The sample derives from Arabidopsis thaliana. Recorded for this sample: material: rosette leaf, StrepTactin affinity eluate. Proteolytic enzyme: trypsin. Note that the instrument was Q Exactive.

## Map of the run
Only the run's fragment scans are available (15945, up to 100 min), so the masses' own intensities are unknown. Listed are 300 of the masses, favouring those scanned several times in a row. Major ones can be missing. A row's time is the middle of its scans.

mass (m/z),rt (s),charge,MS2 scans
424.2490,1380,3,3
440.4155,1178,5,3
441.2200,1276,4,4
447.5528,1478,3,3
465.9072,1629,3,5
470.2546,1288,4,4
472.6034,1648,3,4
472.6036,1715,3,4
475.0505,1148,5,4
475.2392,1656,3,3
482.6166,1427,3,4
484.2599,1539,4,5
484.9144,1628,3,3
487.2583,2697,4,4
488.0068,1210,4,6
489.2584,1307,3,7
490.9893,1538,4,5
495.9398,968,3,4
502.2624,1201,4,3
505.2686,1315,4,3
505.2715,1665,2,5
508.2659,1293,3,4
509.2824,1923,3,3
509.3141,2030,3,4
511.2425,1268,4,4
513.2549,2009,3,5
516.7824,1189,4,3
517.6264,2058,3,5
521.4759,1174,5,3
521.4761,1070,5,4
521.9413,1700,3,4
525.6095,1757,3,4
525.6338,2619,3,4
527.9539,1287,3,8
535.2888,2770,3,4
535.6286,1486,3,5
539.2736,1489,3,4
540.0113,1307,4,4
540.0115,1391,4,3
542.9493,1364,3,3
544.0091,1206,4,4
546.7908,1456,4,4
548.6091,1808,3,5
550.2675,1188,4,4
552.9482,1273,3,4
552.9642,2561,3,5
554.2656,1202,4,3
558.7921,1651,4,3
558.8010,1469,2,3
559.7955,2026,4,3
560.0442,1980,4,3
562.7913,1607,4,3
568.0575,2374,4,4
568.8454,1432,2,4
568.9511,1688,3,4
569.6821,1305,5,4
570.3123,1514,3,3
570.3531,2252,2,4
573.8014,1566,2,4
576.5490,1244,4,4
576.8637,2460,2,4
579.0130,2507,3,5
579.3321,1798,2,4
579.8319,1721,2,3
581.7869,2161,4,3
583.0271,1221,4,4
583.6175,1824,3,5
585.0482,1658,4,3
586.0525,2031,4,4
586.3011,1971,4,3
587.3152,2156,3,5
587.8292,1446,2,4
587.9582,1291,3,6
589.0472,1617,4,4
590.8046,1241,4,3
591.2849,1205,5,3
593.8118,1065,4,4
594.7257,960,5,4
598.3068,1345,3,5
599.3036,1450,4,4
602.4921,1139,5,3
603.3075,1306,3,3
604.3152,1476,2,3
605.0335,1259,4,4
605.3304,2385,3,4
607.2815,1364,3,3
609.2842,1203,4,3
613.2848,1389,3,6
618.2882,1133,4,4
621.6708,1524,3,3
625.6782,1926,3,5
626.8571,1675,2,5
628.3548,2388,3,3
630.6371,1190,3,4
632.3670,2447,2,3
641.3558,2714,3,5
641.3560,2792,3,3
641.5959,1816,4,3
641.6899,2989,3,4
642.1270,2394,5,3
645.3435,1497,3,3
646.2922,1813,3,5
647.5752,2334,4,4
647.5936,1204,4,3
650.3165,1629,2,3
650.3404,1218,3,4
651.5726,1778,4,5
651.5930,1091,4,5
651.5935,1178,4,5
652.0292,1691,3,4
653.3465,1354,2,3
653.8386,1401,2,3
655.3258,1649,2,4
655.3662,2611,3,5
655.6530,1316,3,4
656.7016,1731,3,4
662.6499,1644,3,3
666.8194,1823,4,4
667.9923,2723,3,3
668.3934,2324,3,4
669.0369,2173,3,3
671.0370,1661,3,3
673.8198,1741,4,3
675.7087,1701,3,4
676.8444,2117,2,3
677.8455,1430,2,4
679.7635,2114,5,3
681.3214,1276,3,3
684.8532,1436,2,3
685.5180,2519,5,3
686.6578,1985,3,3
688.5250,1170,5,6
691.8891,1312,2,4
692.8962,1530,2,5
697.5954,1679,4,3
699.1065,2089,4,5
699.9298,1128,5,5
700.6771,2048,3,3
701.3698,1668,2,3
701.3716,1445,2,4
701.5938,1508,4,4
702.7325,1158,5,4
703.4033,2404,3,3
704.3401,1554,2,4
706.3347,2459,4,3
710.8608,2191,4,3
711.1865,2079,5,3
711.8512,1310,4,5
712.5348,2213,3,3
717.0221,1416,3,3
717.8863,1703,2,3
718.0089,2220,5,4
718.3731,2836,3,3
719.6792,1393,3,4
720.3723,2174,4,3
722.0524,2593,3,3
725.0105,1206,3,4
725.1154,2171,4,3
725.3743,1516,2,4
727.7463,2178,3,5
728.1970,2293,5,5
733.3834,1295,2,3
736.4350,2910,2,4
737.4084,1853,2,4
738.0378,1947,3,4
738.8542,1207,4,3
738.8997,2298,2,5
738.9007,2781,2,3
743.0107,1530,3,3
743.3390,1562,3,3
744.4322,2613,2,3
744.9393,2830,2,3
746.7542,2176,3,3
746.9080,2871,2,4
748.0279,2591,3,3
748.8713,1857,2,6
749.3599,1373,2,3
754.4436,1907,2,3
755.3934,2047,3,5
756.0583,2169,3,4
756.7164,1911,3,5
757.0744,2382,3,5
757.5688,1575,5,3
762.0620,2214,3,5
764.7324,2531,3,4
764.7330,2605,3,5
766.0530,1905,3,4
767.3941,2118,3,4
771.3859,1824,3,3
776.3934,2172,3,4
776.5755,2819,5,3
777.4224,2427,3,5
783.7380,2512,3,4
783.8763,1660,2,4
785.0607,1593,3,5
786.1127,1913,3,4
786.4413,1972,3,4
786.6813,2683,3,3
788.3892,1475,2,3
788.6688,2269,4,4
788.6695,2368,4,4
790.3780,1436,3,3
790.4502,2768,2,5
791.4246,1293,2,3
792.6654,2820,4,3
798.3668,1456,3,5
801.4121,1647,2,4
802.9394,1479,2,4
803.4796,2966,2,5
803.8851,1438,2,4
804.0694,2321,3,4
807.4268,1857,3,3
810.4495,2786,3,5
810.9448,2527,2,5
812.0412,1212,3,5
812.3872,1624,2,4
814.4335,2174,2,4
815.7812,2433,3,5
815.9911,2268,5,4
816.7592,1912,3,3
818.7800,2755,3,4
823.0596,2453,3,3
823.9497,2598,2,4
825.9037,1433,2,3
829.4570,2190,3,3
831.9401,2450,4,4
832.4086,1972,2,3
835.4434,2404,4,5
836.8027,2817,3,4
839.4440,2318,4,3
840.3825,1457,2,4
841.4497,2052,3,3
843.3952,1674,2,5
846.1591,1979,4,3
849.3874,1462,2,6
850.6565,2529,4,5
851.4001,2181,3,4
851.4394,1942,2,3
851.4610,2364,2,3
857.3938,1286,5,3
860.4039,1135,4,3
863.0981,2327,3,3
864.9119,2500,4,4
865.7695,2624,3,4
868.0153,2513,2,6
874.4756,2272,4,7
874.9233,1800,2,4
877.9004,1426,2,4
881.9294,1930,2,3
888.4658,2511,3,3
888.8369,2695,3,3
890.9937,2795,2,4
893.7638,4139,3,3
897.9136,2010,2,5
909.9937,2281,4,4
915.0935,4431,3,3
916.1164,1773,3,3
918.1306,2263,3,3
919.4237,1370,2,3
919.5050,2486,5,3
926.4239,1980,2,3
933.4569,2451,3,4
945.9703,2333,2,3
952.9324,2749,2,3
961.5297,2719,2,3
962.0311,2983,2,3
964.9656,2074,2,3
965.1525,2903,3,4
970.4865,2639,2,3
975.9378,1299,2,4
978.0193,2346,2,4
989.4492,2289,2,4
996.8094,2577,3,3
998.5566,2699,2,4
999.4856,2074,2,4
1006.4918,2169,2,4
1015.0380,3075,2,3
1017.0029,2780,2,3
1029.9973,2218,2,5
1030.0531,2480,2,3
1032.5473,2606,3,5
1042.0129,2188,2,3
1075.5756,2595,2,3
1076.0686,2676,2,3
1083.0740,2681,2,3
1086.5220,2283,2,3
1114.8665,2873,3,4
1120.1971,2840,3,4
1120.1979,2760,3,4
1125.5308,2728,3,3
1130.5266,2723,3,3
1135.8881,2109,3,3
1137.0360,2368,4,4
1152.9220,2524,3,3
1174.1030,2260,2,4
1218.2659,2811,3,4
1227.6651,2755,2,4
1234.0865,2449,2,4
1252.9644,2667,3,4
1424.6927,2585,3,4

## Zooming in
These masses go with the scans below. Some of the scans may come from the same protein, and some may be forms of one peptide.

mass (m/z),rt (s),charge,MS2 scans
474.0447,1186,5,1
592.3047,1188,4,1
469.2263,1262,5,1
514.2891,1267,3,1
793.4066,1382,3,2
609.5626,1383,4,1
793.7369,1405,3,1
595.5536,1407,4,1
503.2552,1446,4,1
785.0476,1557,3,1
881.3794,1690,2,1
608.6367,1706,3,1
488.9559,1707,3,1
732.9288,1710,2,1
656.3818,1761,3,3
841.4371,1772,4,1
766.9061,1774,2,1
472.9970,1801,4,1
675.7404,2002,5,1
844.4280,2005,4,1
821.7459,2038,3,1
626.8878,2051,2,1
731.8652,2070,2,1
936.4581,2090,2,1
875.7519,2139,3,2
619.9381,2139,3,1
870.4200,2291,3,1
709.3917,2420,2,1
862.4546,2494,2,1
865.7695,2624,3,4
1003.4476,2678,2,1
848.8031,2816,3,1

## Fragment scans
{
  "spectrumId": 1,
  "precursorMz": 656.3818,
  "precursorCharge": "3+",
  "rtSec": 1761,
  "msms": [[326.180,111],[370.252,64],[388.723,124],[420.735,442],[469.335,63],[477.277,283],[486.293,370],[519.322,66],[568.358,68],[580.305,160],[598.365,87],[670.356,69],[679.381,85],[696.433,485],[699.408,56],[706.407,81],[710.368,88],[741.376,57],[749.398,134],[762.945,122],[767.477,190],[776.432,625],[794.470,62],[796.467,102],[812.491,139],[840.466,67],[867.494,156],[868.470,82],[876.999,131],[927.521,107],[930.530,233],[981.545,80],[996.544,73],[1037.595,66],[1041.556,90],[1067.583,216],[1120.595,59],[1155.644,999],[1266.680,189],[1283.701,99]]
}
Proposed peptide: LTEVLKQPQYAPLPIEK - 0.99
From: ATP synthase subunit alpha, mitochondrial (ATPA, P92549)
Fragment annotation: [(486.293, "y4+"), (670.356, "int. PQYAPL"), (696.433, "y6+"), (706.407, "y12++"), (762.945, "y13++"), (767.477, "y7+"), (794.470, "b7-H2O+"), (812.491, "b7+"), (876.999, "y15++"), (927.521, "y16++"), (930.530, "y8+"), (1037.595, "b9+"), (1041.556, "y9-NH3+"), (1155.644, "y10+"), (1266.680, "y11-NH3+"), (1283.701, "y11+")]

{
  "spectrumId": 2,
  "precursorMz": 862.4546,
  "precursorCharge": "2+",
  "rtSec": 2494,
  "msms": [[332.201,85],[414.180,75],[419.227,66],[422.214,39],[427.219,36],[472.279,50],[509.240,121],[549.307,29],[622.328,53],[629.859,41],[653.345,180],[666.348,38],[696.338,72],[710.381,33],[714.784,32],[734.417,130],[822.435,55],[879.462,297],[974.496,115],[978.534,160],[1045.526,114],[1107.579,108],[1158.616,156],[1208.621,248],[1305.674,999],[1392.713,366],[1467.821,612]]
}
Proposed peptide: FALSPTEVGSLISMGSK - 0.99
From: Single-stranded DNA-binding protein WHY2, mitochondrial (WHY2, Q8VYF7)
Fragment annotation: [(332.201, "b3+"), (419.227, "b4+"), (422.214, "y4+"), (427.219, "int. PTEV"), (509.240, "y5+"), (622.328, "y6+"), (653.345, "y13++"), (822.435, "y8+"), (879.462, "y9+"), (978.534, "y10+"), (1107.579, "y11+"), (1208.621, "y12+"), (1305.674, "y13+"), (1392.713, "y14+")]

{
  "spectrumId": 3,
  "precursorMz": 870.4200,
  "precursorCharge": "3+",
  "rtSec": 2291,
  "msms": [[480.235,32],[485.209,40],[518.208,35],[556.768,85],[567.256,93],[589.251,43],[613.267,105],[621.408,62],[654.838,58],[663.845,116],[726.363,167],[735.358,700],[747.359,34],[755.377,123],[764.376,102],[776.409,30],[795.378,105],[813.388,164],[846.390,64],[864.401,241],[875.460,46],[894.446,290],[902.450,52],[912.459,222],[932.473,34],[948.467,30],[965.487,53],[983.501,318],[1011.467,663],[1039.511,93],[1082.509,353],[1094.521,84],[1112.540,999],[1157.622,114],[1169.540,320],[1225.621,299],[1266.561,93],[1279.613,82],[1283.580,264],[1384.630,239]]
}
Proposed peptide: AFHEQLSVAEITNSAFEPASMMAK - 0.99
From: Tubulin alpha-2 chain (TUBA2, B9DGT7) (or a close relative)
Fragment annotation: [(480.235, "y4+"), (485.209, "b4+"), (518.208, "int. PASMM"), (556.768, "b10++"), (567.256, "y5+"), (589.251, "int. PASMMA"), (613.267, "b5+"), (654.838, "b12-H2O++"), (663.845, "b12++"), (726.363, "b6+"), (735.358, "y7+"), (755.377, "b14-H2O++"), (764.376, "b14++"), (795.378, "b7-H2O+"), (813.388, "b7+"), (846.390, "y8-H2O+"), (864.401, "y8+"), (894.446, "b8-H2O+"), (912.459, "b8+"), (965.487, "b9-H2O+"), (983.501, "b9+"), (1011.467, "y9+"), (1082.509, "y10+"), (1094.521, "b10-H2O+"), (1112.540, "b10+"), (1169.540, "y11+"), (1225.621, "b11+"), (1266.561, "y12-NH3+"), (1283.580, "y12+"), (1384.630, "y13+")]

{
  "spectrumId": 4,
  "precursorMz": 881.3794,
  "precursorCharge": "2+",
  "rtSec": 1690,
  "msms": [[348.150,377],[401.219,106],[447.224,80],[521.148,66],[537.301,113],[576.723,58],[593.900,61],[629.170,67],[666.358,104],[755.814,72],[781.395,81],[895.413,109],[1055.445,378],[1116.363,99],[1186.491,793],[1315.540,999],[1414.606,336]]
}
Proposed peptide: EAFVEMC[+57.0215]NDEYVQK - 0.99
From: Geranylgeranyl diphosphate reductase, chloroplastic (CHLP, Q9CA67)
Fragment annotation: [(348.150, "b3+"), (447.224, "b4+"), (521.148, "int. MC[+57.0215]ND"), (537.301, "y4+"), (666.358, "y5+"), (895.413, "y7+"), (1055.445, "y8+"), (1186.491, "y9+"), (1315.540, "y10+"), (1414.606, "y11+")]

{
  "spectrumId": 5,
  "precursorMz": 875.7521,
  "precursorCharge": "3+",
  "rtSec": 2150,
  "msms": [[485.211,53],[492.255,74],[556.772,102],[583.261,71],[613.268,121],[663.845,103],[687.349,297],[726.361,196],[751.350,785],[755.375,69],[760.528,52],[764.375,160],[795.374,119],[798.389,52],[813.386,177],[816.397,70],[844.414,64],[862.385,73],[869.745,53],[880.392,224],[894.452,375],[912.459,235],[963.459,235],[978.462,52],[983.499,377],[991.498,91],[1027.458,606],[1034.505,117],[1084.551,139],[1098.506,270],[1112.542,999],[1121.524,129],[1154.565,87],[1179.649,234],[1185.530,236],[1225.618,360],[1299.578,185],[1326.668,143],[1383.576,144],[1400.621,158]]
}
Relative to scan 3, the neutral mass is about 16.00 Da heavier. Recurring here: that scan's b7+, b8+, b9+, b10+, b10++, b11+, b12++ and b14++. Moved by the same mass: that scan's y5+ to 583.261, y7+ to 751.350, y8+ to 880.392, y9+ to 1027.458, y10+ to 1098.506.
Proposed peptide: AFHEQLSVAEITNSAFEPASM[+15.9949]MAK - 0.50 or AFHEQLSVAEITNSAFEPASMM[+15.9949]AK - 0.45
From: Tubulin alpha-2 chain (TUBA2, B9DGT7) (or a close relative)
Fragment annotation for the leading candidate: [(485.211, "b4+"), (492.255, "b9++"), (556.772, "b10++"), (583.261, "y5+"), (613.268, "b5+"), (663.845, "b12++"), (687.349, "y7-CH4SO+"), (726.361, "b6+"), (751.350, "y7+"), (755.375, "b14-H2O++"), (764.375, "b14++"), (795.374, "b7-H2O+"), (813.386, "b7+"), (816.397, "y8-CH4SO+"), (862.385, "y8-H2O+"), (869.745, "parent-H2O+++"), (880.392, "y8+"), (894.452, "b8-H2O+"), (912.459, "b8+"), (963.459, "y9-CH4SO+"), (983.499, "b9+"), (1027.458, "y9+"), (1034.505, "y10-CH4SO+"), (1084.551, "a10+"), (1098.506, "y10+"), (1112.542, "b10+"), (1185.530, "y11+"), (1225.618, "b11+"), (1299.578, "y12+"), (1326.668, "b12+"), (1383.576, "y13-NH3+"), (1400.621, "y13+")]

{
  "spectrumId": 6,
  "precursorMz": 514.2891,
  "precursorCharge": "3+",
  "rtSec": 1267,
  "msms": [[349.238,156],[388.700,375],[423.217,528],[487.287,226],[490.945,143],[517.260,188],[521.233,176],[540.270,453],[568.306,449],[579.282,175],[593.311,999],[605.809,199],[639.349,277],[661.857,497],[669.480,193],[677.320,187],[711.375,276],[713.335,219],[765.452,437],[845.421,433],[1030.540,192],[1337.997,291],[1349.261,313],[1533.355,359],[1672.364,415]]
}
Proposed peptide: AGVKPDAHAYSILAK - 0.90
From: Pentatricopeptide repeat-containing protein At5g25630 (At5g25630, Q8GZ63)
Fragment annotation: [(388.700, "b8++"), (540.270, "b11-H2O++"), (568.306, "b6+"), (593.311, "y11++"), (605.809, "b12++"), (639.349, "b7+"), (765.452, "y7+")]

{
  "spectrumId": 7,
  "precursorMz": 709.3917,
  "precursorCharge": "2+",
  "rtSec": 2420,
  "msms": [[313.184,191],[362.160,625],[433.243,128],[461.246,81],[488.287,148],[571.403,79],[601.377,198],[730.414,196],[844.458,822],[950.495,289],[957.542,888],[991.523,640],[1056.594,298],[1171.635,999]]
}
Proposed peptide: VFDVLNEIVVDR - 0.99
From: NAD kinase 2, chloroplastic (NADK2, Q9C5W3)
Fragment annotation: [(461.246, "b4+"), (488.287, "y4+"), (601.377, "y5+"), (730.414, "y6+"), (844.458, "y7+"), (957.542, "y8+"), (1056.594, "y9+"), (1171.635, "y10+")]

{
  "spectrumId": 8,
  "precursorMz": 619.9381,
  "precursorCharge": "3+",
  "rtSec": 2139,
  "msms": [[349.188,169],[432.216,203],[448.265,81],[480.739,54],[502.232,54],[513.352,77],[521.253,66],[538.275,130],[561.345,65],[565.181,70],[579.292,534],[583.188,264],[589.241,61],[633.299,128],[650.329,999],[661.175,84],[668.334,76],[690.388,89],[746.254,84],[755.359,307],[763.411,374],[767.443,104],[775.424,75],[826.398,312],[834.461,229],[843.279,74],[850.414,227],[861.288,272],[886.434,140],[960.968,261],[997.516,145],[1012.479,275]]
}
Proposed peptide: SIDAGDYDYAIAFQER plus an aluminium ion in place of three protons (+23.958 Da), site not determined - 0.90
From: Geranylgeranyl diphosphate reductase, chloroplastic (CHLP, Q9CA67)
Fragment annotation: [(432.216, "y3+"), (565.181, "b6-H2O+"), (579.292, "y4+"), (583.188, "b6+"), (633.299, "y5-NH3+"), (650.329, "y5+"), (746.254, "b7+"), (763.411, "y6+"), (834.461, "y7+"), (843.279, "b8-H2O+"), (861.288, "b8+"), (997.516, "y8+")]

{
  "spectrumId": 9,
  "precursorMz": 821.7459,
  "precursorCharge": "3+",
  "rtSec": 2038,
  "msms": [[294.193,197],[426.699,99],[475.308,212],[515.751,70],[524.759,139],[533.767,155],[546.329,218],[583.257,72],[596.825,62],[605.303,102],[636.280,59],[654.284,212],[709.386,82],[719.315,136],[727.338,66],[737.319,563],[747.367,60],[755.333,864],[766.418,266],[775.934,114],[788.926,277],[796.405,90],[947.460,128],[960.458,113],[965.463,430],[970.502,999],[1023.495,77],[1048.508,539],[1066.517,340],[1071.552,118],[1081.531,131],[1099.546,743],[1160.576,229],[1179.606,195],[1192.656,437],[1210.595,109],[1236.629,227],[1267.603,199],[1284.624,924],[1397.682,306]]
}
Proposed peptide: THTQDATPLTLGQEFGGYATQVK - 0.99
From: Fumarate hydratase 1, mitochondrial (FUM1, P93033)
Fragment annotation: [(426.699, "b8++"), (524.759, "b10-H2O++"), (533.767, "b10++"), (546.329, "y5+"), (583.257, "b5+"), (605.303, "y11-H2O++"), (636.280, "b6-H2O+"), (654.284, "b6+"), (709.386, "y6+"), (727.338, "a7+"), (737.319, "b7-H2O+"), (747.367, "b14++"), (755.333, "b7+"), (766.418, "y7+"), (947.460, "b9-H2O+"), (965.463, "b9+"), (970.502, "y9+"), (1048.508, "b10-H2O+"), (1066.517, "b10+"), (1081.531, "y10-H2O+"), (1099.546, "y10+"), (1179.606, "b11+"), (1210.595, "y11-NH3+"), (1236.629, "b12+"), (1267.603, "y12-NH3+"), (1284.624, "y12+"), (1397.682, "y13+")]

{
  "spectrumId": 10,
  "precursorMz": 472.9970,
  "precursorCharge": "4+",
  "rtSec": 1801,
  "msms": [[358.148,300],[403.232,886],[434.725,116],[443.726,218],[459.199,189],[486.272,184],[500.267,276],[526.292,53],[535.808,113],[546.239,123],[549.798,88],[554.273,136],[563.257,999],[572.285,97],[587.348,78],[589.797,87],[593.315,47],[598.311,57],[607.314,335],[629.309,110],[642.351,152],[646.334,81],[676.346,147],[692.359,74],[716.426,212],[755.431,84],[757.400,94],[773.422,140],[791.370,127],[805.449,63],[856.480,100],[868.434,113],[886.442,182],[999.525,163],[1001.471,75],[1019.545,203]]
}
Proposed peptide: GHYTIGKEIVDLC[+57.0215]LDR - 0.99
From: Tubulin alpha-2 chain (TUBA2, B9DGT7) (or a close relative)
Fragment annotation: [(358.148, "b3+"), (403.232, "y3+"), (434.725, "b8-H2O++"), (443.726, "b8++"), (459.199, "b4+"), (500.267, "b9++"), (546.239, "y4-NH3+"), (549.798, "b10++"), (554.273, "b5-H2O+"), (563.257, "y4+"), (572.285, "b5+"), (598.311, "b11-H2O++"), (607.314, "b11++"), (629.309, "b6+"), (676.346, "y5+"), (757.400, "b7+"), (791.370, "y6+"), (868.434, "b8-H2O+"), (886.442, "b8+"), (999.525, "b9+")]

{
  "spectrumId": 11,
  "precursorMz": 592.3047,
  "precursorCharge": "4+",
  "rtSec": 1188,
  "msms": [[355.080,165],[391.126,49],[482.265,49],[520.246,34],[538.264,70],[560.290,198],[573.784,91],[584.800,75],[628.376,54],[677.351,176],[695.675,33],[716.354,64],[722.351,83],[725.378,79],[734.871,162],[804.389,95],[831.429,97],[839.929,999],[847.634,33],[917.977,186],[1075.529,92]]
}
Proposed peptide: VVDAM[+15.9949]GVPIDGKGALSDHEQRR - 0.90
From: ATP synthase subunit alpha, mitochondrial (ATPA, P92549)
Fragment annotation: [(391.126, "int. DAM[+15.9949]G"), (560.290, "y15+++"), (584.800, "y10++"), (677.351, "y12++"), (725.378, "y5+"), (734.871, "y13++"), (839.929, "y15++"), (917.977, "y17++"), (1075.529, "y20-H2O++")]

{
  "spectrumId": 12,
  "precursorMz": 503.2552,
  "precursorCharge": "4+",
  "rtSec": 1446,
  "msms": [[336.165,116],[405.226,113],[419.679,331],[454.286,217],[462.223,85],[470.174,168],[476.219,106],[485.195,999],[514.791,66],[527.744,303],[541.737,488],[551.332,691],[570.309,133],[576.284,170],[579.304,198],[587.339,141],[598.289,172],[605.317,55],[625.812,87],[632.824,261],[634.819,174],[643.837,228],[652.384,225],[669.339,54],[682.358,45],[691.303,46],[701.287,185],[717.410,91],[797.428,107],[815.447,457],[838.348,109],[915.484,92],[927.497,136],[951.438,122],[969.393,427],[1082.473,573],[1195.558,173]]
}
Proposed peptide: MHVEHGYDLIYTPHVAK - 0.90
From: Threonine--tRNA ligase, chloroplastic/mitochondrial 2 (EMB2761, F4IFC5)
Fragment annotation: [(405.226, "int. PHVA"), (454.286, "y4+"), (485.195, "b8++"), (541.737, "b9++"), (551.332, "y5+"), (570.309, "y10-NH3++"), (598.289, "b10++"), (652.384, "y6+"), (691.303, "b6+"), (797.428, "y7-H2O+"), (815.447, "y7+"), (969.393, "b8+"), (1082.473, "b9+"), (1195.558, "b10+")]

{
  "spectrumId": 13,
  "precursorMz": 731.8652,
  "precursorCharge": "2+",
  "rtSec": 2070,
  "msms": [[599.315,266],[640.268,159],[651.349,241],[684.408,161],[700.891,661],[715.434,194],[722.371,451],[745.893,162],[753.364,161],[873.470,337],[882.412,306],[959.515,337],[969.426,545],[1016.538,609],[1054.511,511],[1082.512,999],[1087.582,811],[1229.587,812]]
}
Proposed peptide: [-17.0265]-QRQDEIESLFSK - 0.99
From: ABC transporter F family member 5 (ABCF5, Q9LV93)
Fragment annotation: [(640.268, "b5+"), (753.364, "b6+"), (882.412, "b7+"), (969.426, "b8+"), (1082.512, "b9+"), (1229.587, "b10+")]

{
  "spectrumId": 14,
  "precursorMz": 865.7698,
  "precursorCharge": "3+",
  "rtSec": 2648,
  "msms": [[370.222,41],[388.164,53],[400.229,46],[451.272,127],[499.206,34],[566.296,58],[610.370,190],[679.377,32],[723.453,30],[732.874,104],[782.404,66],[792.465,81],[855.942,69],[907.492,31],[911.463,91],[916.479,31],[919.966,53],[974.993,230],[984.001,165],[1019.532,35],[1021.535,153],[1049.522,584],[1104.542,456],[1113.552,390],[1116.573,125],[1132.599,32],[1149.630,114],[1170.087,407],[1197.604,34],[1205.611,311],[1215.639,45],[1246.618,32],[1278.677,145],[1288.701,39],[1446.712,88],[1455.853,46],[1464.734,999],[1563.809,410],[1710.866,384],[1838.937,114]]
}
Proposed peptide: NAALQMQQFVGEEKNDLLDYLR - 0.99
From: MAR-binding filament-like protein (At2g14910, O82329)
Fragment annotation: [(388.164, "int. QMQ"), (451.272, "y3+"), (566.296, "y4+"), (679.377, "y5+"), (732.874, "y12++"), (782.404, "y13++"), (792.465, "y6+"), (855.942, "y14++"), (907.492, "y7+"), (911.463, "y15-NH3++"), (919.966, "y15++"), (974.993, "y16-H2O++"), (984.001, "y16++"), (1021.535, "y8+"), (1049.522, "y17++"), (1104.542, "y18-H2O++"), (1113.552, "y18++"), (1132.599, "y9-NH3+"), (1149.630, "y9+"), (1170.087, "y19++"), (1205.611, "y20++"), (1278.677, "y10+"), (1464.734, "y12+"), (1563.809, "y13+"), (1710.866, "y14+"), (1838.937, "y15+")]
Probably mixed in: WVDKIYELM[+15.9949]DAVDDYIPIPQR/3 at m/z 865.77, with y3+ 400.229, y5+ 610.370, y6+ 723.453, y9+ 1116.573, y10+ 1215.639

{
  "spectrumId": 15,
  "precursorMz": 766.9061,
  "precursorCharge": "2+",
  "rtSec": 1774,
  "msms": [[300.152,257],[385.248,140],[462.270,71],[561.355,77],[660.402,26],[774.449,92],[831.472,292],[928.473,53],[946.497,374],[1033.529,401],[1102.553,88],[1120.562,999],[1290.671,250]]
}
Proposed peptide: LEGISSN[+0.9840]GGGVVSLSR - 0.99
From: Cyclase-associated protein 1 (CAP1, O65902)
Fragment annotation: [(300.152, "b3+"), (462.270, "y4+"), (660.402, "y6+"), (774.449, "y8+"), (831.472, "y9+"), (928.473, "y10-H2O+"), (946.497, "y10+"), (1033.529, "y11+"), (1102.553, "y12-H2O+"), (1120.562, "y12+"), (1290.671, "y14+")]

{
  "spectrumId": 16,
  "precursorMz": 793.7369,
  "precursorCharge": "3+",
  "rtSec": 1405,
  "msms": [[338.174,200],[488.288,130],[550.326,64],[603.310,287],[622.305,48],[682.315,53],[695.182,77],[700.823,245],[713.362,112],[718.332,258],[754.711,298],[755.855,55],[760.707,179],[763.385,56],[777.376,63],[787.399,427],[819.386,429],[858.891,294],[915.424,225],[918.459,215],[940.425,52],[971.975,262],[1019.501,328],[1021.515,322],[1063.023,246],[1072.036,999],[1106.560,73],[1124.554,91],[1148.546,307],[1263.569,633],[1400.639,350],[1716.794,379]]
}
Proposed peptide: VHTVLISTQHDETVTN[+0.9840]DEIAR - 0.99
From: S-adenosylmethionine synthase 1 (SAM1, P23686) (or a close relative)
Fragment annotation: [(488.288, "y4+"), (550.326, "b5+"), (603.310, "y5+"), (700.823, "y12++"), (718.332, "y6+"), (755.855, "y13-H2O++"), (760.707, "y20+++"), (819.386, "y7+"), (858.891, "y15++"), (915.424, "y16++"), (918.459, "y8+"), (971.975, "y17++"), (1019.501, "y9+"), (1021.515, "y18++"), (1063.023, "y19-H2O++"), (1072.036, "y19++"), (1148.546, "y10+"), (1263.569, "y11+"), (1400.639, "y12+"), (1716.794, "y15+")]

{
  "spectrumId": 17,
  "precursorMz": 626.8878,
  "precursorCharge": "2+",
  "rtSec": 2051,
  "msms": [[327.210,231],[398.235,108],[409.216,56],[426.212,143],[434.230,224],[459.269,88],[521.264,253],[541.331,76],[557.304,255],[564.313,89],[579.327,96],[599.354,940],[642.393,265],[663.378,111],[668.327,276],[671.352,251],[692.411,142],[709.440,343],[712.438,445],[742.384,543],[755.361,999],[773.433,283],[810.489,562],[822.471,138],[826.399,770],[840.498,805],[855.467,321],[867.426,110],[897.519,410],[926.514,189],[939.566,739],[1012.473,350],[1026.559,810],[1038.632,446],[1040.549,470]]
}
Proposed peptide: ITVVQIPIDVR - 0.99
From: NAD kinase 2, chloroplastic (NADK2, Q9C5W3)
Fragment annotation: [(541.331, "b5+"), (599.354, "y5+"), (712.438, "y6+"), (840.498, "y7+"), (939.566, "y8+"), (1038.632, "y9+")]

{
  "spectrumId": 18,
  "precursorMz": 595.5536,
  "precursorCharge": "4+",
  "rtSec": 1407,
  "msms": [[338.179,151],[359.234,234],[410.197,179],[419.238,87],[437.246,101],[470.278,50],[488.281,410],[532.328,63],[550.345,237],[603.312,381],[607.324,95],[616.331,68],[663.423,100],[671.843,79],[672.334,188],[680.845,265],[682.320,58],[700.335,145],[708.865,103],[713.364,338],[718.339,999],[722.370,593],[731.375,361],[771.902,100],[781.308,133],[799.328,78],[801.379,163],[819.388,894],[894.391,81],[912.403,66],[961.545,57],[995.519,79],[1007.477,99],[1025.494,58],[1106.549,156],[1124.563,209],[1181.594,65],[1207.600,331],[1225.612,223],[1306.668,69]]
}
The same neutral mass as scan 16, at another charge and at about the same time. Shared peaks include that scan's y4+, y5+, y6+ and y7+.
Proposed peptide: VHTVLISTQHDETVTN[+0.9840]DEIAR - 0.99
From: S-adenosylmethionine synthase 1 (SAM1, P23686) (or a close relative)
Fragment annotation: [(338.179, "b3+"), (359.234, "y3+"), (410.197, "y7++"), (419.238, "b4-H2O+"), (437.246, "b4+"), (470.278, "y4-H2O+"), (488.281, "y4+"), (532.328, "b5-H2O+"), (550.345, "b5+"), (603.312, "y5+"), (607.324, "b11-H2O++"), (616.331, "b11++"), (663.423, "b6+"), (671.843, "b12-H2O++"), (672.334, "b12-NH3++"), (680.845, "b12++"), (700.335, "y6-H2O+"), (718.339, "y6+"), (722.370, "b13-H2O++"), (731.375, "b13++"), (771.902, "b14-H2O++"), (801.379, "y7-H2O+"), (819.388, "y7+"), (961.545, "b9-H2O+")]

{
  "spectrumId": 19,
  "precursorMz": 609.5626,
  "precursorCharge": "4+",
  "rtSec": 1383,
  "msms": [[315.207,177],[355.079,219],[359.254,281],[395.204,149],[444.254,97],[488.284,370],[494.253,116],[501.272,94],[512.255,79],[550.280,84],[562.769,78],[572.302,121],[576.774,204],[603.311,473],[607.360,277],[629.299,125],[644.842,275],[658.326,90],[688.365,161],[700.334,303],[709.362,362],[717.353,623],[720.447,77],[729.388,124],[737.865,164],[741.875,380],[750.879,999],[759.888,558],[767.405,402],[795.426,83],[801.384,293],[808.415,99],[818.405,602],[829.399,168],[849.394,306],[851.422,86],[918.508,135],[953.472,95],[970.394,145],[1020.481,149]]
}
Proposed peptide: VH[+57.0215]TVLISTQHDETVTNDEIAR - 0.50 or [+57.0215]-VHTVLISTQHDETVTNDEIAR - 0.20 or anything else - 0.30
From: S-adenosylmethionine synthase 1 (SAM1, P23686) (or a close relative), if the peptide is right
Fragment annotation for the leading candidate: [(395.204, "b3+"), (488.284, "y4+"), (603.311, "y5+"), (607.360, "b5+"), (644.842, "b11++"), (700.334, "y12++"), (709.362, "b12++"), (717.353, "y6+"), (720.447, "b6+"), (750.879, "b13-H2O++"), (759.888, "b13++"), (801.384, "y7-NH3+"), (818.405, "y7+"), (849.394, "y15-H2O++"), (851.422, "b15-NH3++")]

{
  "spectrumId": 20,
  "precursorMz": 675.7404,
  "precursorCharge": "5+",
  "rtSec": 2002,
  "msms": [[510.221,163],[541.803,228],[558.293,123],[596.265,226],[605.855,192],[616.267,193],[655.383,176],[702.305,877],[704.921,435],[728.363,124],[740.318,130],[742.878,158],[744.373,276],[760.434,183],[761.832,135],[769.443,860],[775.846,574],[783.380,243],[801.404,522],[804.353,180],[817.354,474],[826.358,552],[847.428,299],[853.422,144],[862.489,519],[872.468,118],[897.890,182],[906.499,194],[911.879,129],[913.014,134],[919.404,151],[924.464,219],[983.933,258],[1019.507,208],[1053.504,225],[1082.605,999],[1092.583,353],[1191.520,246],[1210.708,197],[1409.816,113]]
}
Proposed peptide: TAAYGHFGRDDPDFTWEVVKPLKWDKPQA - 0.90
From: S-adenosylmethionine synthase 1 (SAM1, P23686) (or a close relative)
Fragment annotation: [(541.803, "y9++"), (558.293, "y5+"), (596.265, "b11++"), (605.855, "y10++"), (655.383, "y11++"), (702.305, "b13++"), (704.921, "y12++"), (744.373, "y6+"), (760.434, "y13-H2O++"), (769.443, "y13++"), (775.846, "b14++"), (817.354, "b15-H2O++"), (826.358, "b15++"), (862.489, "y14++"), (872.468, "y7+"), (913.014, "y15++"), (919.404, "b16++"), (983.933, "b17++"), (1082.605, "y9+"), (1092.583, "y18++"), (1191.520, "b11+"), (1210.708, "y10+")]

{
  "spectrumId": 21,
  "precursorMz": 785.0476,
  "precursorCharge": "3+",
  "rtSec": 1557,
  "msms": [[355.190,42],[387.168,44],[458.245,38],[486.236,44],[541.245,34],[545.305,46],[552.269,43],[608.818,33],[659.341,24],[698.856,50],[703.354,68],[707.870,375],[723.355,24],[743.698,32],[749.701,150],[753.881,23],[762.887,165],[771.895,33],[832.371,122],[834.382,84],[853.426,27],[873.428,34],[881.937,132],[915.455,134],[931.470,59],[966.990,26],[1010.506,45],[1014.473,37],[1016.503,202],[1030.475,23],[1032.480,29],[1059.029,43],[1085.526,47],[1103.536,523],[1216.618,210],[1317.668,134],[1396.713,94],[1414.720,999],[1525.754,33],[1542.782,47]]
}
Proposed peptide: no peptide assigned

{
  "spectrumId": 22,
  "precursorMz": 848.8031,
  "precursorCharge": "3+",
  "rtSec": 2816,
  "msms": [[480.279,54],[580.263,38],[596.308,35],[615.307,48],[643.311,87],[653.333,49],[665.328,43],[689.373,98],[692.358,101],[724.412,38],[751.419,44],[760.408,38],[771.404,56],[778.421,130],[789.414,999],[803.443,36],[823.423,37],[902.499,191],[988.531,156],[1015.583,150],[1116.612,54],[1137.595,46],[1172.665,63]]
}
Proposed peptide: IAGFLFEPIQGEAGVIIPPDGYLK - 0.90
From: Ornithine aminotransferase, mitochondrial (DELTA-OAT, Q9FNK4)
Fragment annotation: [(480.279, "y4+"), (596.308, "int. PIQGEA"), (643.311, "int. PPDGYL"), (692.358, "y6+"), (760.408, "b7-H2O+"), (771.404, "y7-H2O+"), (778.421, "b7+"), (789.414, "y7+"), (902.499, "y8+"), (988.531, "b9+"), (1015.583, "y9+"), (1116.612, "b10+")]

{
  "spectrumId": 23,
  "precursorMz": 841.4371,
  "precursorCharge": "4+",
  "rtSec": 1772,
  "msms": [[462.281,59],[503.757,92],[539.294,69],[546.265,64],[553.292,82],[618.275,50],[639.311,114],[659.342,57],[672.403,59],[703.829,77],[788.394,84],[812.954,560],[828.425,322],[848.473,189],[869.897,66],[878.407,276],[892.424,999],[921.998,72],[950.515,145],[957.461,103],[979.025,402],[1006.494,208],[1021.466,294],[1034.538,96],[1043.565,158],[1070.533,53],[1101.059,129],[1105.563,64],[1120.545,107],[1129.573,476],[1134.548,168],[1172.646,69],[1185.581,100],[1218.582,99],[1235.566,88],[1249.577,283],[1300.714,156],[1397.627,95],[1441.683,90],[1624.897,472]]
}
Proposed peptide: KKYGQDATNVGDEGGFAPNIQENKEGLELLK - 0.90
From: Bifunctional enolase 2/transcriptional activator (ENO2, P25696)
Fragment annotation: [(503.757, "b9++"), (553.292, "b10++"), (639.311, "b12++"), (703.829, "b13++"), (812.954, "y14++"), (848.473, "y15++"), (869.897, "b17++"), (921.998, "y16++"), (950.515, "y17++"), (979.025, "y18++"), (1006.494, "b9+"), (1034.538, "y19-H2O++"), (1043.565, "y19++"), (1101.059, "y20++"), (1105.563, "b10+"), (1120.545, "y21-H2O++"), (1129.573, "y21++"), (1172.646, "y10+"), (1300.714, "y11+"), (1624.897, "y14+")]
Probably mixed in: AVLM[+15.9949]DLEPGTM[+15.9949]DSLR/2 at m/z 840.41, with b6+ 659.342, y8+ 892.424, y9+ 1021.466, y10+ 1134.548, y11+ 1249.577

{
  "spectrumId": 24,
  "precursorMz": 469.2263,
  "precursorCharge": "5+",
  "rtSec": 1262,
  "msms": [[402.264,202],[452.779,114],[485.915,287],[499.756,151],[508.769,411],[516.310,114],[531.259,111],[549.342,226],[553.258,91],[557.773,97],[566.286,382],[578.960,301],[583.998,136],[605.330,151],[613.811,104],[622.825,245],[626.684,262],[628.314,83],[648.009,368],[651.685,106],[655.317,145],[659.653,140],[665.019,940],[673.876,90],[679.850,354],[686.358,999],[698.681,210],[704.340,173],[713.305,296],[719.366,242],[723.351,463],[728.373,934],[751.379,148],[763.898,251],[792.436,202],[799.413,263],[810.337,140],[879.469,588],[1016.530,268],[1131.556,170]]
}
Proposed peptide: SSGDNFHAAPNIDHSQDFVRK - 0.99
From: Alpha-amylase 3, chloroplastic (AMY3, Q94A41)
Fragment annotation: [(485.915, "y12+++"), (499.756, "y8-H2O++"), (508.769, "y8++"), (549.342, "y4+"), (557.773, "y9-NH3++"), (566.286, "y9++"), (578.960, "y15+++"), (613.811, "y10-H2O++"), (622.825, "y10++"), (679.850, "y11++"), (704.340, "y18+++"), (719.366, "y12-H2O++"), (723.351, "y19+++"), (728.373, "y12++"), (763.898, "y13++"), (792.436, "y6+"), (799.413, "y14++"), (879.469, "y7+"), (1016.530, "y8+"), (1131.556, "y9+")]

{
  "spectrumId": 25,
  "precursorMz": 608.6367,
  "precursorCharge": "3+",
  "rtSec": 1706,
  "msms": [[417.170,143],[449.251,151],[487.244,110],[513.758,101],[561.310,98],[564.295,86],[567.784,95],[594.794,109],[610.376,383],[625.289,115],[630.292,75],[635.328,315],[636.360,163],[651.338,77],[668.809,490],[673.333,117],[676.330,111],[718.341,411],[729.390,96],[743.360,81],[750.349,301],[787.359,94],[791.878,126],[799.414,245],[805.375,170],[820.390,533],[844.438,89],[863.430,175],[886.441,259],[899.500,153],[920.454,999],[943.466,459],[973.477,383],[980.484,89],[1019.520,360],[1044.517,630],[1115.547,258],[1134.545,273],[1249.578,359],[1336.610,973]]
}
Proposed peptide: AIGFVSDDVGLDADK[+14.0157]C[+57.0215]K - 0.75 or AIGFVSDDVGLDADKC[+57.0215]K[+14.0157] - 0.05 or AIGFVSDDVGLDAD[+14.0157]KC[+57.0215]K - 0.05
From: S-adenosylmethionine synthase 1 (SAM1, P23686)
Fragment annotation for the leading candidate: [(449.251, "y3+"), (567.784, "y10++"), (625.289, "y11++"), (635.328, "y5+"), (668.809, "y12++"), (718.341, "y13++"), (750.349, "y6+"), (787.359, "b8-H2O+"), (791.878, "y14++"), (805.375, "b8+"), (820.390, "y15++"), (863.430, "y7+"), (886.441, "b9-H2O+"), (920.454, "y8+"), (943.466, "b10-H2O+"), (1019.520, "y9+"), (1134.545, "y10+"), (1249.578, "y11+"), (1336.610, "y12+")]

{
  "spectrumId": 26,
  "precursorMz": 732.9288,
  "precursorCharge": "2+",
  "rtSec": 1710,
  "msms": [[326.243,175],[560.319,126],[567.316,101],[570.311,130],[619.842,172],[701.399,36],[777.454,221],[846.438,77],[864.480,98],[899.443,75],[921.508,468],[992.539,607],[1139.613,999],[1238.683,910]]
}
Proposed peptide: IIVFAGSPIKYEK - 0.99
From: 26S proteasome non-ATPase regulatory subunit 4 homolog (RPN10, P55034)
Fragment annotation: [(326.243, "b3+"), (567.316, "y4+"), (570.311, "y10++"), (619.842, "y11++"), (777.454, "y6+"), (864.480, "y7+"), (921.508, "y8+"), (992.539, "y9+"), (1139.613, "y10+"), (1238.683, "y11+")]

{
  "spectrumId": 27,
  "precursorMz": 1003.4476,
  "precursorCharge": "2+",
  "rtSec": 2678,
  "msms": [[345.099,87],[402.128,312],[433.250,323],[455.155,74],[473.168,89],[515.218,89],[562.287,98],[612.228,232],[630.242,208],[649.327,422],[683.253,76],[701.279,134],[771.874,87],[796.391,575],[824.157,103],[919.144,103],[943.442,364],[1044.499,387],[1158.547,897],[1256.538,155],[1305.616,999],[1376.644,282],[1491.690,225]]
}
Proposed peptide: [+27.9949]-TVGGGDDAFNTFFSETGAGK - 0.30 or T[+27.9949]VGGGDDAFNTFFSETGAGK - 0.05 or anything else - 0.65
From: Tubulin alpha-2 chain (TUBA2, B9DGT7) (or a close relative), if the peptide is right
Fragment annotation for the leading candidate: [(433.250, "y5+"), (515.218, "b6+"), (562.287, "y6+"), (612.228, "b7-H2O+"), (630.242, "b7+"), (649.327, "y7+"), (683.253, "b8-H2O+"), (701.279, "b8+"), (796.391, "y8+"), (943.442, "y9+"), (1044.499, "y10+"), (1158.547, "y11+"), (1305.616, "y12+"), (1376.644, "y13+"), (1491.690, "y14+")]

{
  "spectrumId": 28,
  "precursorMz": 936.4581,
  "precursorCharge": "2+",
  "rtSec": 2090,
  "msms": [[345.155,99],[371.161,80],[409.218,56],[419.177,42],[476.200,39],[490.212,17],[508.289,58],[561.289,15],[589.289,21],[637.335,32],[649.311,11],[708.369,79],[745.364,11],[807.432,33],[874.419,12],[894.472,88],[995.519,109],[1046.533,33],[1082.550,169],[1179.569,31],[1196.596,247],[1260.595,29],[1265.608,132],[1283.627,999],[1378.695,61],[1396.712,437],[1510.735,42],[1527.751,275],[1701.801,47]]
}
Proposed peptide: AVC[+71.0371]MISNSTSVAEVFSR - 0.90
From: Tubulin alpha-2 chain (TUBA2, B9DGT7) (or a close relative)
Fragment annotation: [(409.218, "y3+"), (419.177, "int. C[+71.0371]MI"), (476.200, "b4+"), (508.289, "y4+"), (561.289, "a5+"), (589.289, "b5+"), (637.335, "y5+"), (708.369, "y6+"), (807.432, "y7+"), (894.472, "y8+"), (995.519, "y9+"), (1082.550, "y10+"), (1179.569, "y11-NH3+"), (1196.596, "y11+"), (1265.608, "y12-H2O+"), (1283.627, "y12+"), (1378.695, "y13-H2O+"), (1396.712, "y13+"), (1510.735, "y14-NH3+"), (1527.751, "y14+"), (1701.801, "y15+")]

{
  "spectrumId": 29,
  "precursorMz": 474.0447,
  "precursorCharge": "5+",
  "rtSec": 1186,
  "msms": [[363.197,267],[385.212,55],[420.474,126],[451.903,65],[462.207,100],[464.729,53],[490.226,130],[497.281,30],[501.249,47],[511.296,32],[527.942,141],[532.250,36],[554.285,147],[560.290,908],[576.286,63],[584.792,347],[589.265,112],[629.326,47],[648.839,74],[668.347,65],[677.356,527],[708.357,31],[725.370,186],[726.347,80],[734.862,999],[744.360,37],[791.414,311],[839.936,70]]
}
The same neutral mass as scan 11, in a different charge state and at about the same time. The peaks in common include scan 11's y5+, y10++, y12++, y13++, y15++ and y15+++.
Proposed peptide: VVDAM[+15.9949]GVPIDGKGALSDHEQRR - 0.90
From: ATP synthase subunit alpha, mitochondrial (ATPA, P92549)
Fragment annotation: [(363.197, "y5++"), (385.212, "b4+"), (451.903, "y12+++"), (527.942, "y14+++"), (532.250, "b5+"), (560.290, "y15+++"), (576.286, "y10-NH3++"), (584.792, "y10++"), (589.265, "b6+"), (648.839, "y11++"), (668.347, "y12-H2O++"), (677.356, "y12++"), (708.357, "y5-NH3+"), (725.370, "y5+"), (726.347, "y13-NH3++"), (734.862, "y13++"), (791.414, "y14++"), (839.936, "y15++")]

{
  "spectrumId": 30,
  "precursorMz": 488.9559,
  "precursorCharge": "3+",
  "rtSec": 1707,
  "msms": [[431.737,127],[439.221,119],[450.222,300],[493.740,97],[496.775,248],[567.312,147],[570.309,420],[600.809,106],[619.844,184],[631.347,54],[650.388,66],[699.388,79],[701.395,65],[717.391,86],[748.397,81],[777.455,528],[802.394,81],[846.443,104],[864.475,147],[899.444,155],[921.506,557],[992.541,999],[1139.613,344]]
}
Same neutral mass as scan 26, in a different charge state and at about the same time. Recurring here: scan 26's y4+, y6+, y8+, y9+, y10+, y10++ and y11++.
Proposed peptide: IIVFAGSPIKYEK - 0.99
From: 26S proteasome non-ATPase regulatory subunit 4 homolog (RPN10, P55034)
Fragment annotation: [(439.221, "y3+"), (496.775, "y9++"), (567.312, "y4+"), (570.309, "y10++"), (619.844, "y11++"), (631.347, "int. PIKYE"), (777.455, "y6+"), (921.506, "y8+"), (992.541, "y9+"), (1139.613, "y10+")]

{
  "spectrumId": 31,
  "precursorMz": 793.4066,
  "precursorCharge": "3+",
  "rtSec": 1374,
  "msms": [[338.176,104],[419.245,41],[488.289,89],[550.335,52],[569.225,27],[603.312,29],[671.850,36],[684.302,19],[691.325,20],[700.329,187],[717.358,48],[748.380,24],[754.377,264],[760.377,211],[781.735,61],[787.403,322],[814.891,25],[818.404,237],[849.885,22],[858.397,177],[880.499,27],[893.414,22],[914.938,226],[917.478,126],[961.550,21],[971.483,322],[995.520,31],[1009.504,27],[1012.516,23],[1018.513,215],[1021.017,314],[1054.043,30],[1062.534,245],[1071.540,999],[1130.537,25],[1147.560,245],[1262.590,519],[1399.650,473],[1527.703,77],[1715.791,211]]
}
Against scan 18, this peptide measures about 0.99 Da lighter. Recurring here: scan 18's b5+, y4+ and y5+. Shifted by that mass: scan 18's y6+ to 717.358, y7+ to 818.404.
Proposed peptide: VHTVLISTQHDETVTNDEIAR - 0.99
From: S-adenosylmethionine synthase 1 (SAM1, P23686) (or a close relative)
Fragment annotation: [(419.245, "b4-H2O+"), (488.289, "y4+"), (550.335, "b5+"), (603.312, "y5+"), (671.850, "b12-H2O++"), (691.325, "y12-H2O++"), (700.329, "y12++"), (717.358, "y6+"), (787.403, "parent-H2O+++"), (814.891, "y14++"), (818.404, "y7+"), (849.885, "y15-NH3++"), (858.397, "y15++"), (914.938, "y16++"), (917.478, "y8+"), (961.550, "b9-H2O+"), (971.483, "y17++"), (1012.516, "y18-NH3++"), (1018.513, "y9+"), (1021.017, "y18++"), (1062.534, "y19-H2O++"), (1071.540, "y19++"), (1130.537, "y10-NH3+"), (1147.560, "y10+"), (1262.590, "y11+"), (1399.650, "y12+"), (1527.703, "y13+"), (1715.791, "y15+")]

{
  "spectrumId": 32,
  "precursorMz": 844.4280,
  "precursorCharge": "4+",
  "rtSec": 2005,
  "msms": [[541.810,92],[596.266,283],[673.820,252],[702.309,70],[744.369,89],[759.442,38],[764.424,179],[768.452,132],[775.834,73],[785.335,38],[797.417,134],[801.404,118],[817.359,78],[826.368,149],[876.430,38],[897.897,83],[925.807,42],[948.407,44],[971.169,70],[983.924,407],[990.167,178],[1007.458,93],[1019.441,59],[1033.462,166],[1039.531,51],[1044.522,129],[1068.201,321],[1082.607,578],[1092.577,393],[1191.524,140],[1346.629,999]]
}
The same neutral mass as scan 20, at another charge and at about the same time. The peaks in common include that scan's b13++, b14++, b15++, b17++, y6+, y9+, y9++ and y18++.
Proposed peptide: TAAYGHFGRDDPDFTWEVVKPLKWDKPQA - 0.90
From: S-adenosylmethionine synthase 1 (SAM1, P23686) (or a close relative)
Fragment annotation: [(541.810, "y9++"), (596.266, "b11++"), (702.309, "b13++"), (744.369, "y6+"), (775.834, "b14++"), (801.404, "y27++++"), (817.359, "b15-H2O++"), (826.368, "b15++"), (971.169, "y24+++"), (983.924, "b17++"), (990.167, "y25+++"), (1033.462, "b18++"), (1044.522, "y26+++"), (1068.201, "y27+++"), (1082.607, "y9+"), (1092.577, "y18++"), (1191.524, "b11+")]

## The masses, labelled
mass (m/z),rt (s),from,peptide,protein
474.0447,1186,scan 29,VVDAM[+15.9949]GVPIDGKGALSDHEQRR,ATPA
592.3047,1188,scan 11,VVDAM[+15.9949]GVPIDGKGALSDHEQRR,ATPA
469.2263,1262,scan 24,SSGDNFHAAPNIDHSQDFVRK,AMY3
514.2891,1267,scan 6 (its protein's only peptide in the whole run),AGVKPDAHAYSILAK,At5g25630 (rests on one peptide)
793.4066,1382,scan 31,VHTVLISTQHDETVTNDEIAR,SAM1 (or a close relative)
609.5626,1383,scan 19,VH[+57.0215]TVLISTQHDETVTNDEIAR (only a guess),"SAM1 (or a close relative), if the peptide is right"
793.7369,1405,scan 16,VHTVLISTQHDETVTN[+0.9840]DEIAR,SAM1 (or a close relative)
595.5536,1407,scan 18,VHTVLISTQHDETVTN[+0.9840]DEIAR,SAM1 (or a close relative)
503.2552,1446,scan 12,MHVEHGYDLIYTPHVAK,EMB2761
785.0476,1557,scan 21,unlabelled,-
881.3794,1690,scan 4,EAFVEMC[+57.0215]NDEYVQK,CHLP
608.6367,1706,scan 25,AIGFVSDDVGLDADK[+14.0157]C[+57.0215]K (site uncertain),SAM1
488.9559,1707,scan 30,IIVFAGSPIKYEK,RPN10
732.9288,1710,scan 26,IIVFAGSPIKYEK,RPN10
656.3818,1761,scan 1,LTEVLKQPQYAPLPIEK,ATPA
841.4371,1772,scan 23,KKYGQDATNVGDEGGFAPNIQENKEGLELLK,ENO2
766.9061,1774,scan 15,LEGISSN[+0.9840]GGGVVSLSR,CAP1
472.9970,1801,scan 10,GHYTIGKEIVDLC[+57.0215]LDR,TUBA2 (or a close relative)
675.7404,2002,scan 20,TAAYGHFGRDDPDFTWEVVKPLKWDKPQA,SAM1 (or a close relative)
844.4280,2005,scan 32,TAAYGHFGRDDPDFTWEVVKPLKWDKPQA,SAM1 (or a close relative)
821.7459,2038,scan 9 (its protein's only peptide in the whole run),THTQDATPLTLGQEFGGYATQVK,FUM1 (rests on one peptide)
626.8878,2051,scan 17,ITVVQIPIDVR,NADK2
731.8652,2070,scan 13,[-17.0265]-QRQDEIESLFSK,ABCF5
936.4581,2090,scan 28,AVC[+71.0371]MISNSTSVAEVFSR,TUBA2 (or a close relative)
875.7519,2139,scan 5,AFHEQLSVAEITNSAFEPASM[+15.9949]MAK (site uncertain),TUBA2 (or a close relative)
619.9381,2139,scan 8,"SIDAGDYDYAIAFQER plus an aluminium ion in place of three protons (+23.958 Da), site not determined",CHLP
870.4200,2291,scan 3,AFHEQLSVAEITNSAFEPASMMAK,TUBA2 (or a close relative)
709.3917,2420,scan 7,VFDVLNEIVVDR,NADK2
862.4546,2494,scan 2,FALSPTEVGSLISMGSK,WHY2
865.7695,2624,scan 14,NAALQMQQFVGEEKNDLLDYLR,MAR-binding filament-like protein (O82329)
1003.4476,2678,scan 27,[+27.9949]-TVGGGDDAFNTFFSETGAGK (only a guess),"TUBA2 (or a close relative), if the peptide is right"
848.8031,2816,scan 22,IAGFLFEPIQGEAGVIIPPDGYLK,DELTA-OAT

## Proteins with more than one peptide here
- Scans 1, 11 and 29: 2 peptides of ATP synthase subunit alpha, mitochondrial (ATPA, P92549). These scans cover residues 109-130 and 427-443 of its 507 residues.
- Scans 3, 5, 10 and 28: 3 peptides of Tubulin alpha-2 chain (TUBA2, B9DGT7). These scans cover residues 106-121, 281-304 and 374-390 of its 450 residues. Each could also come from a close relative. Scan 27 may belong here too.
- Scans 4 and 8: 2 peptides of Geranylgeranyl diphosphate reductase, chloroplastic (CHLP, Q9CA67). These scans cover residues 221-236 and 409-422 of its 467 residues.
- Scans 7 and 17: 2 peptides of NAD kinase 2, chloroplastic (NADK2, Q9C5W3). These scans cover residues 323-333 and 828-839 of its 985 residues.
- Scans 16, 18, 20, 25, 31 and 32: 3 peptides of S-adenosylmethionine synthase 1 (SAM1, P23686). These scans cover residues 75-91, 188-208 and 365-393 of its 393 residues. 2 of the peptides could also come from a close relative. Scan 19 may belong here too.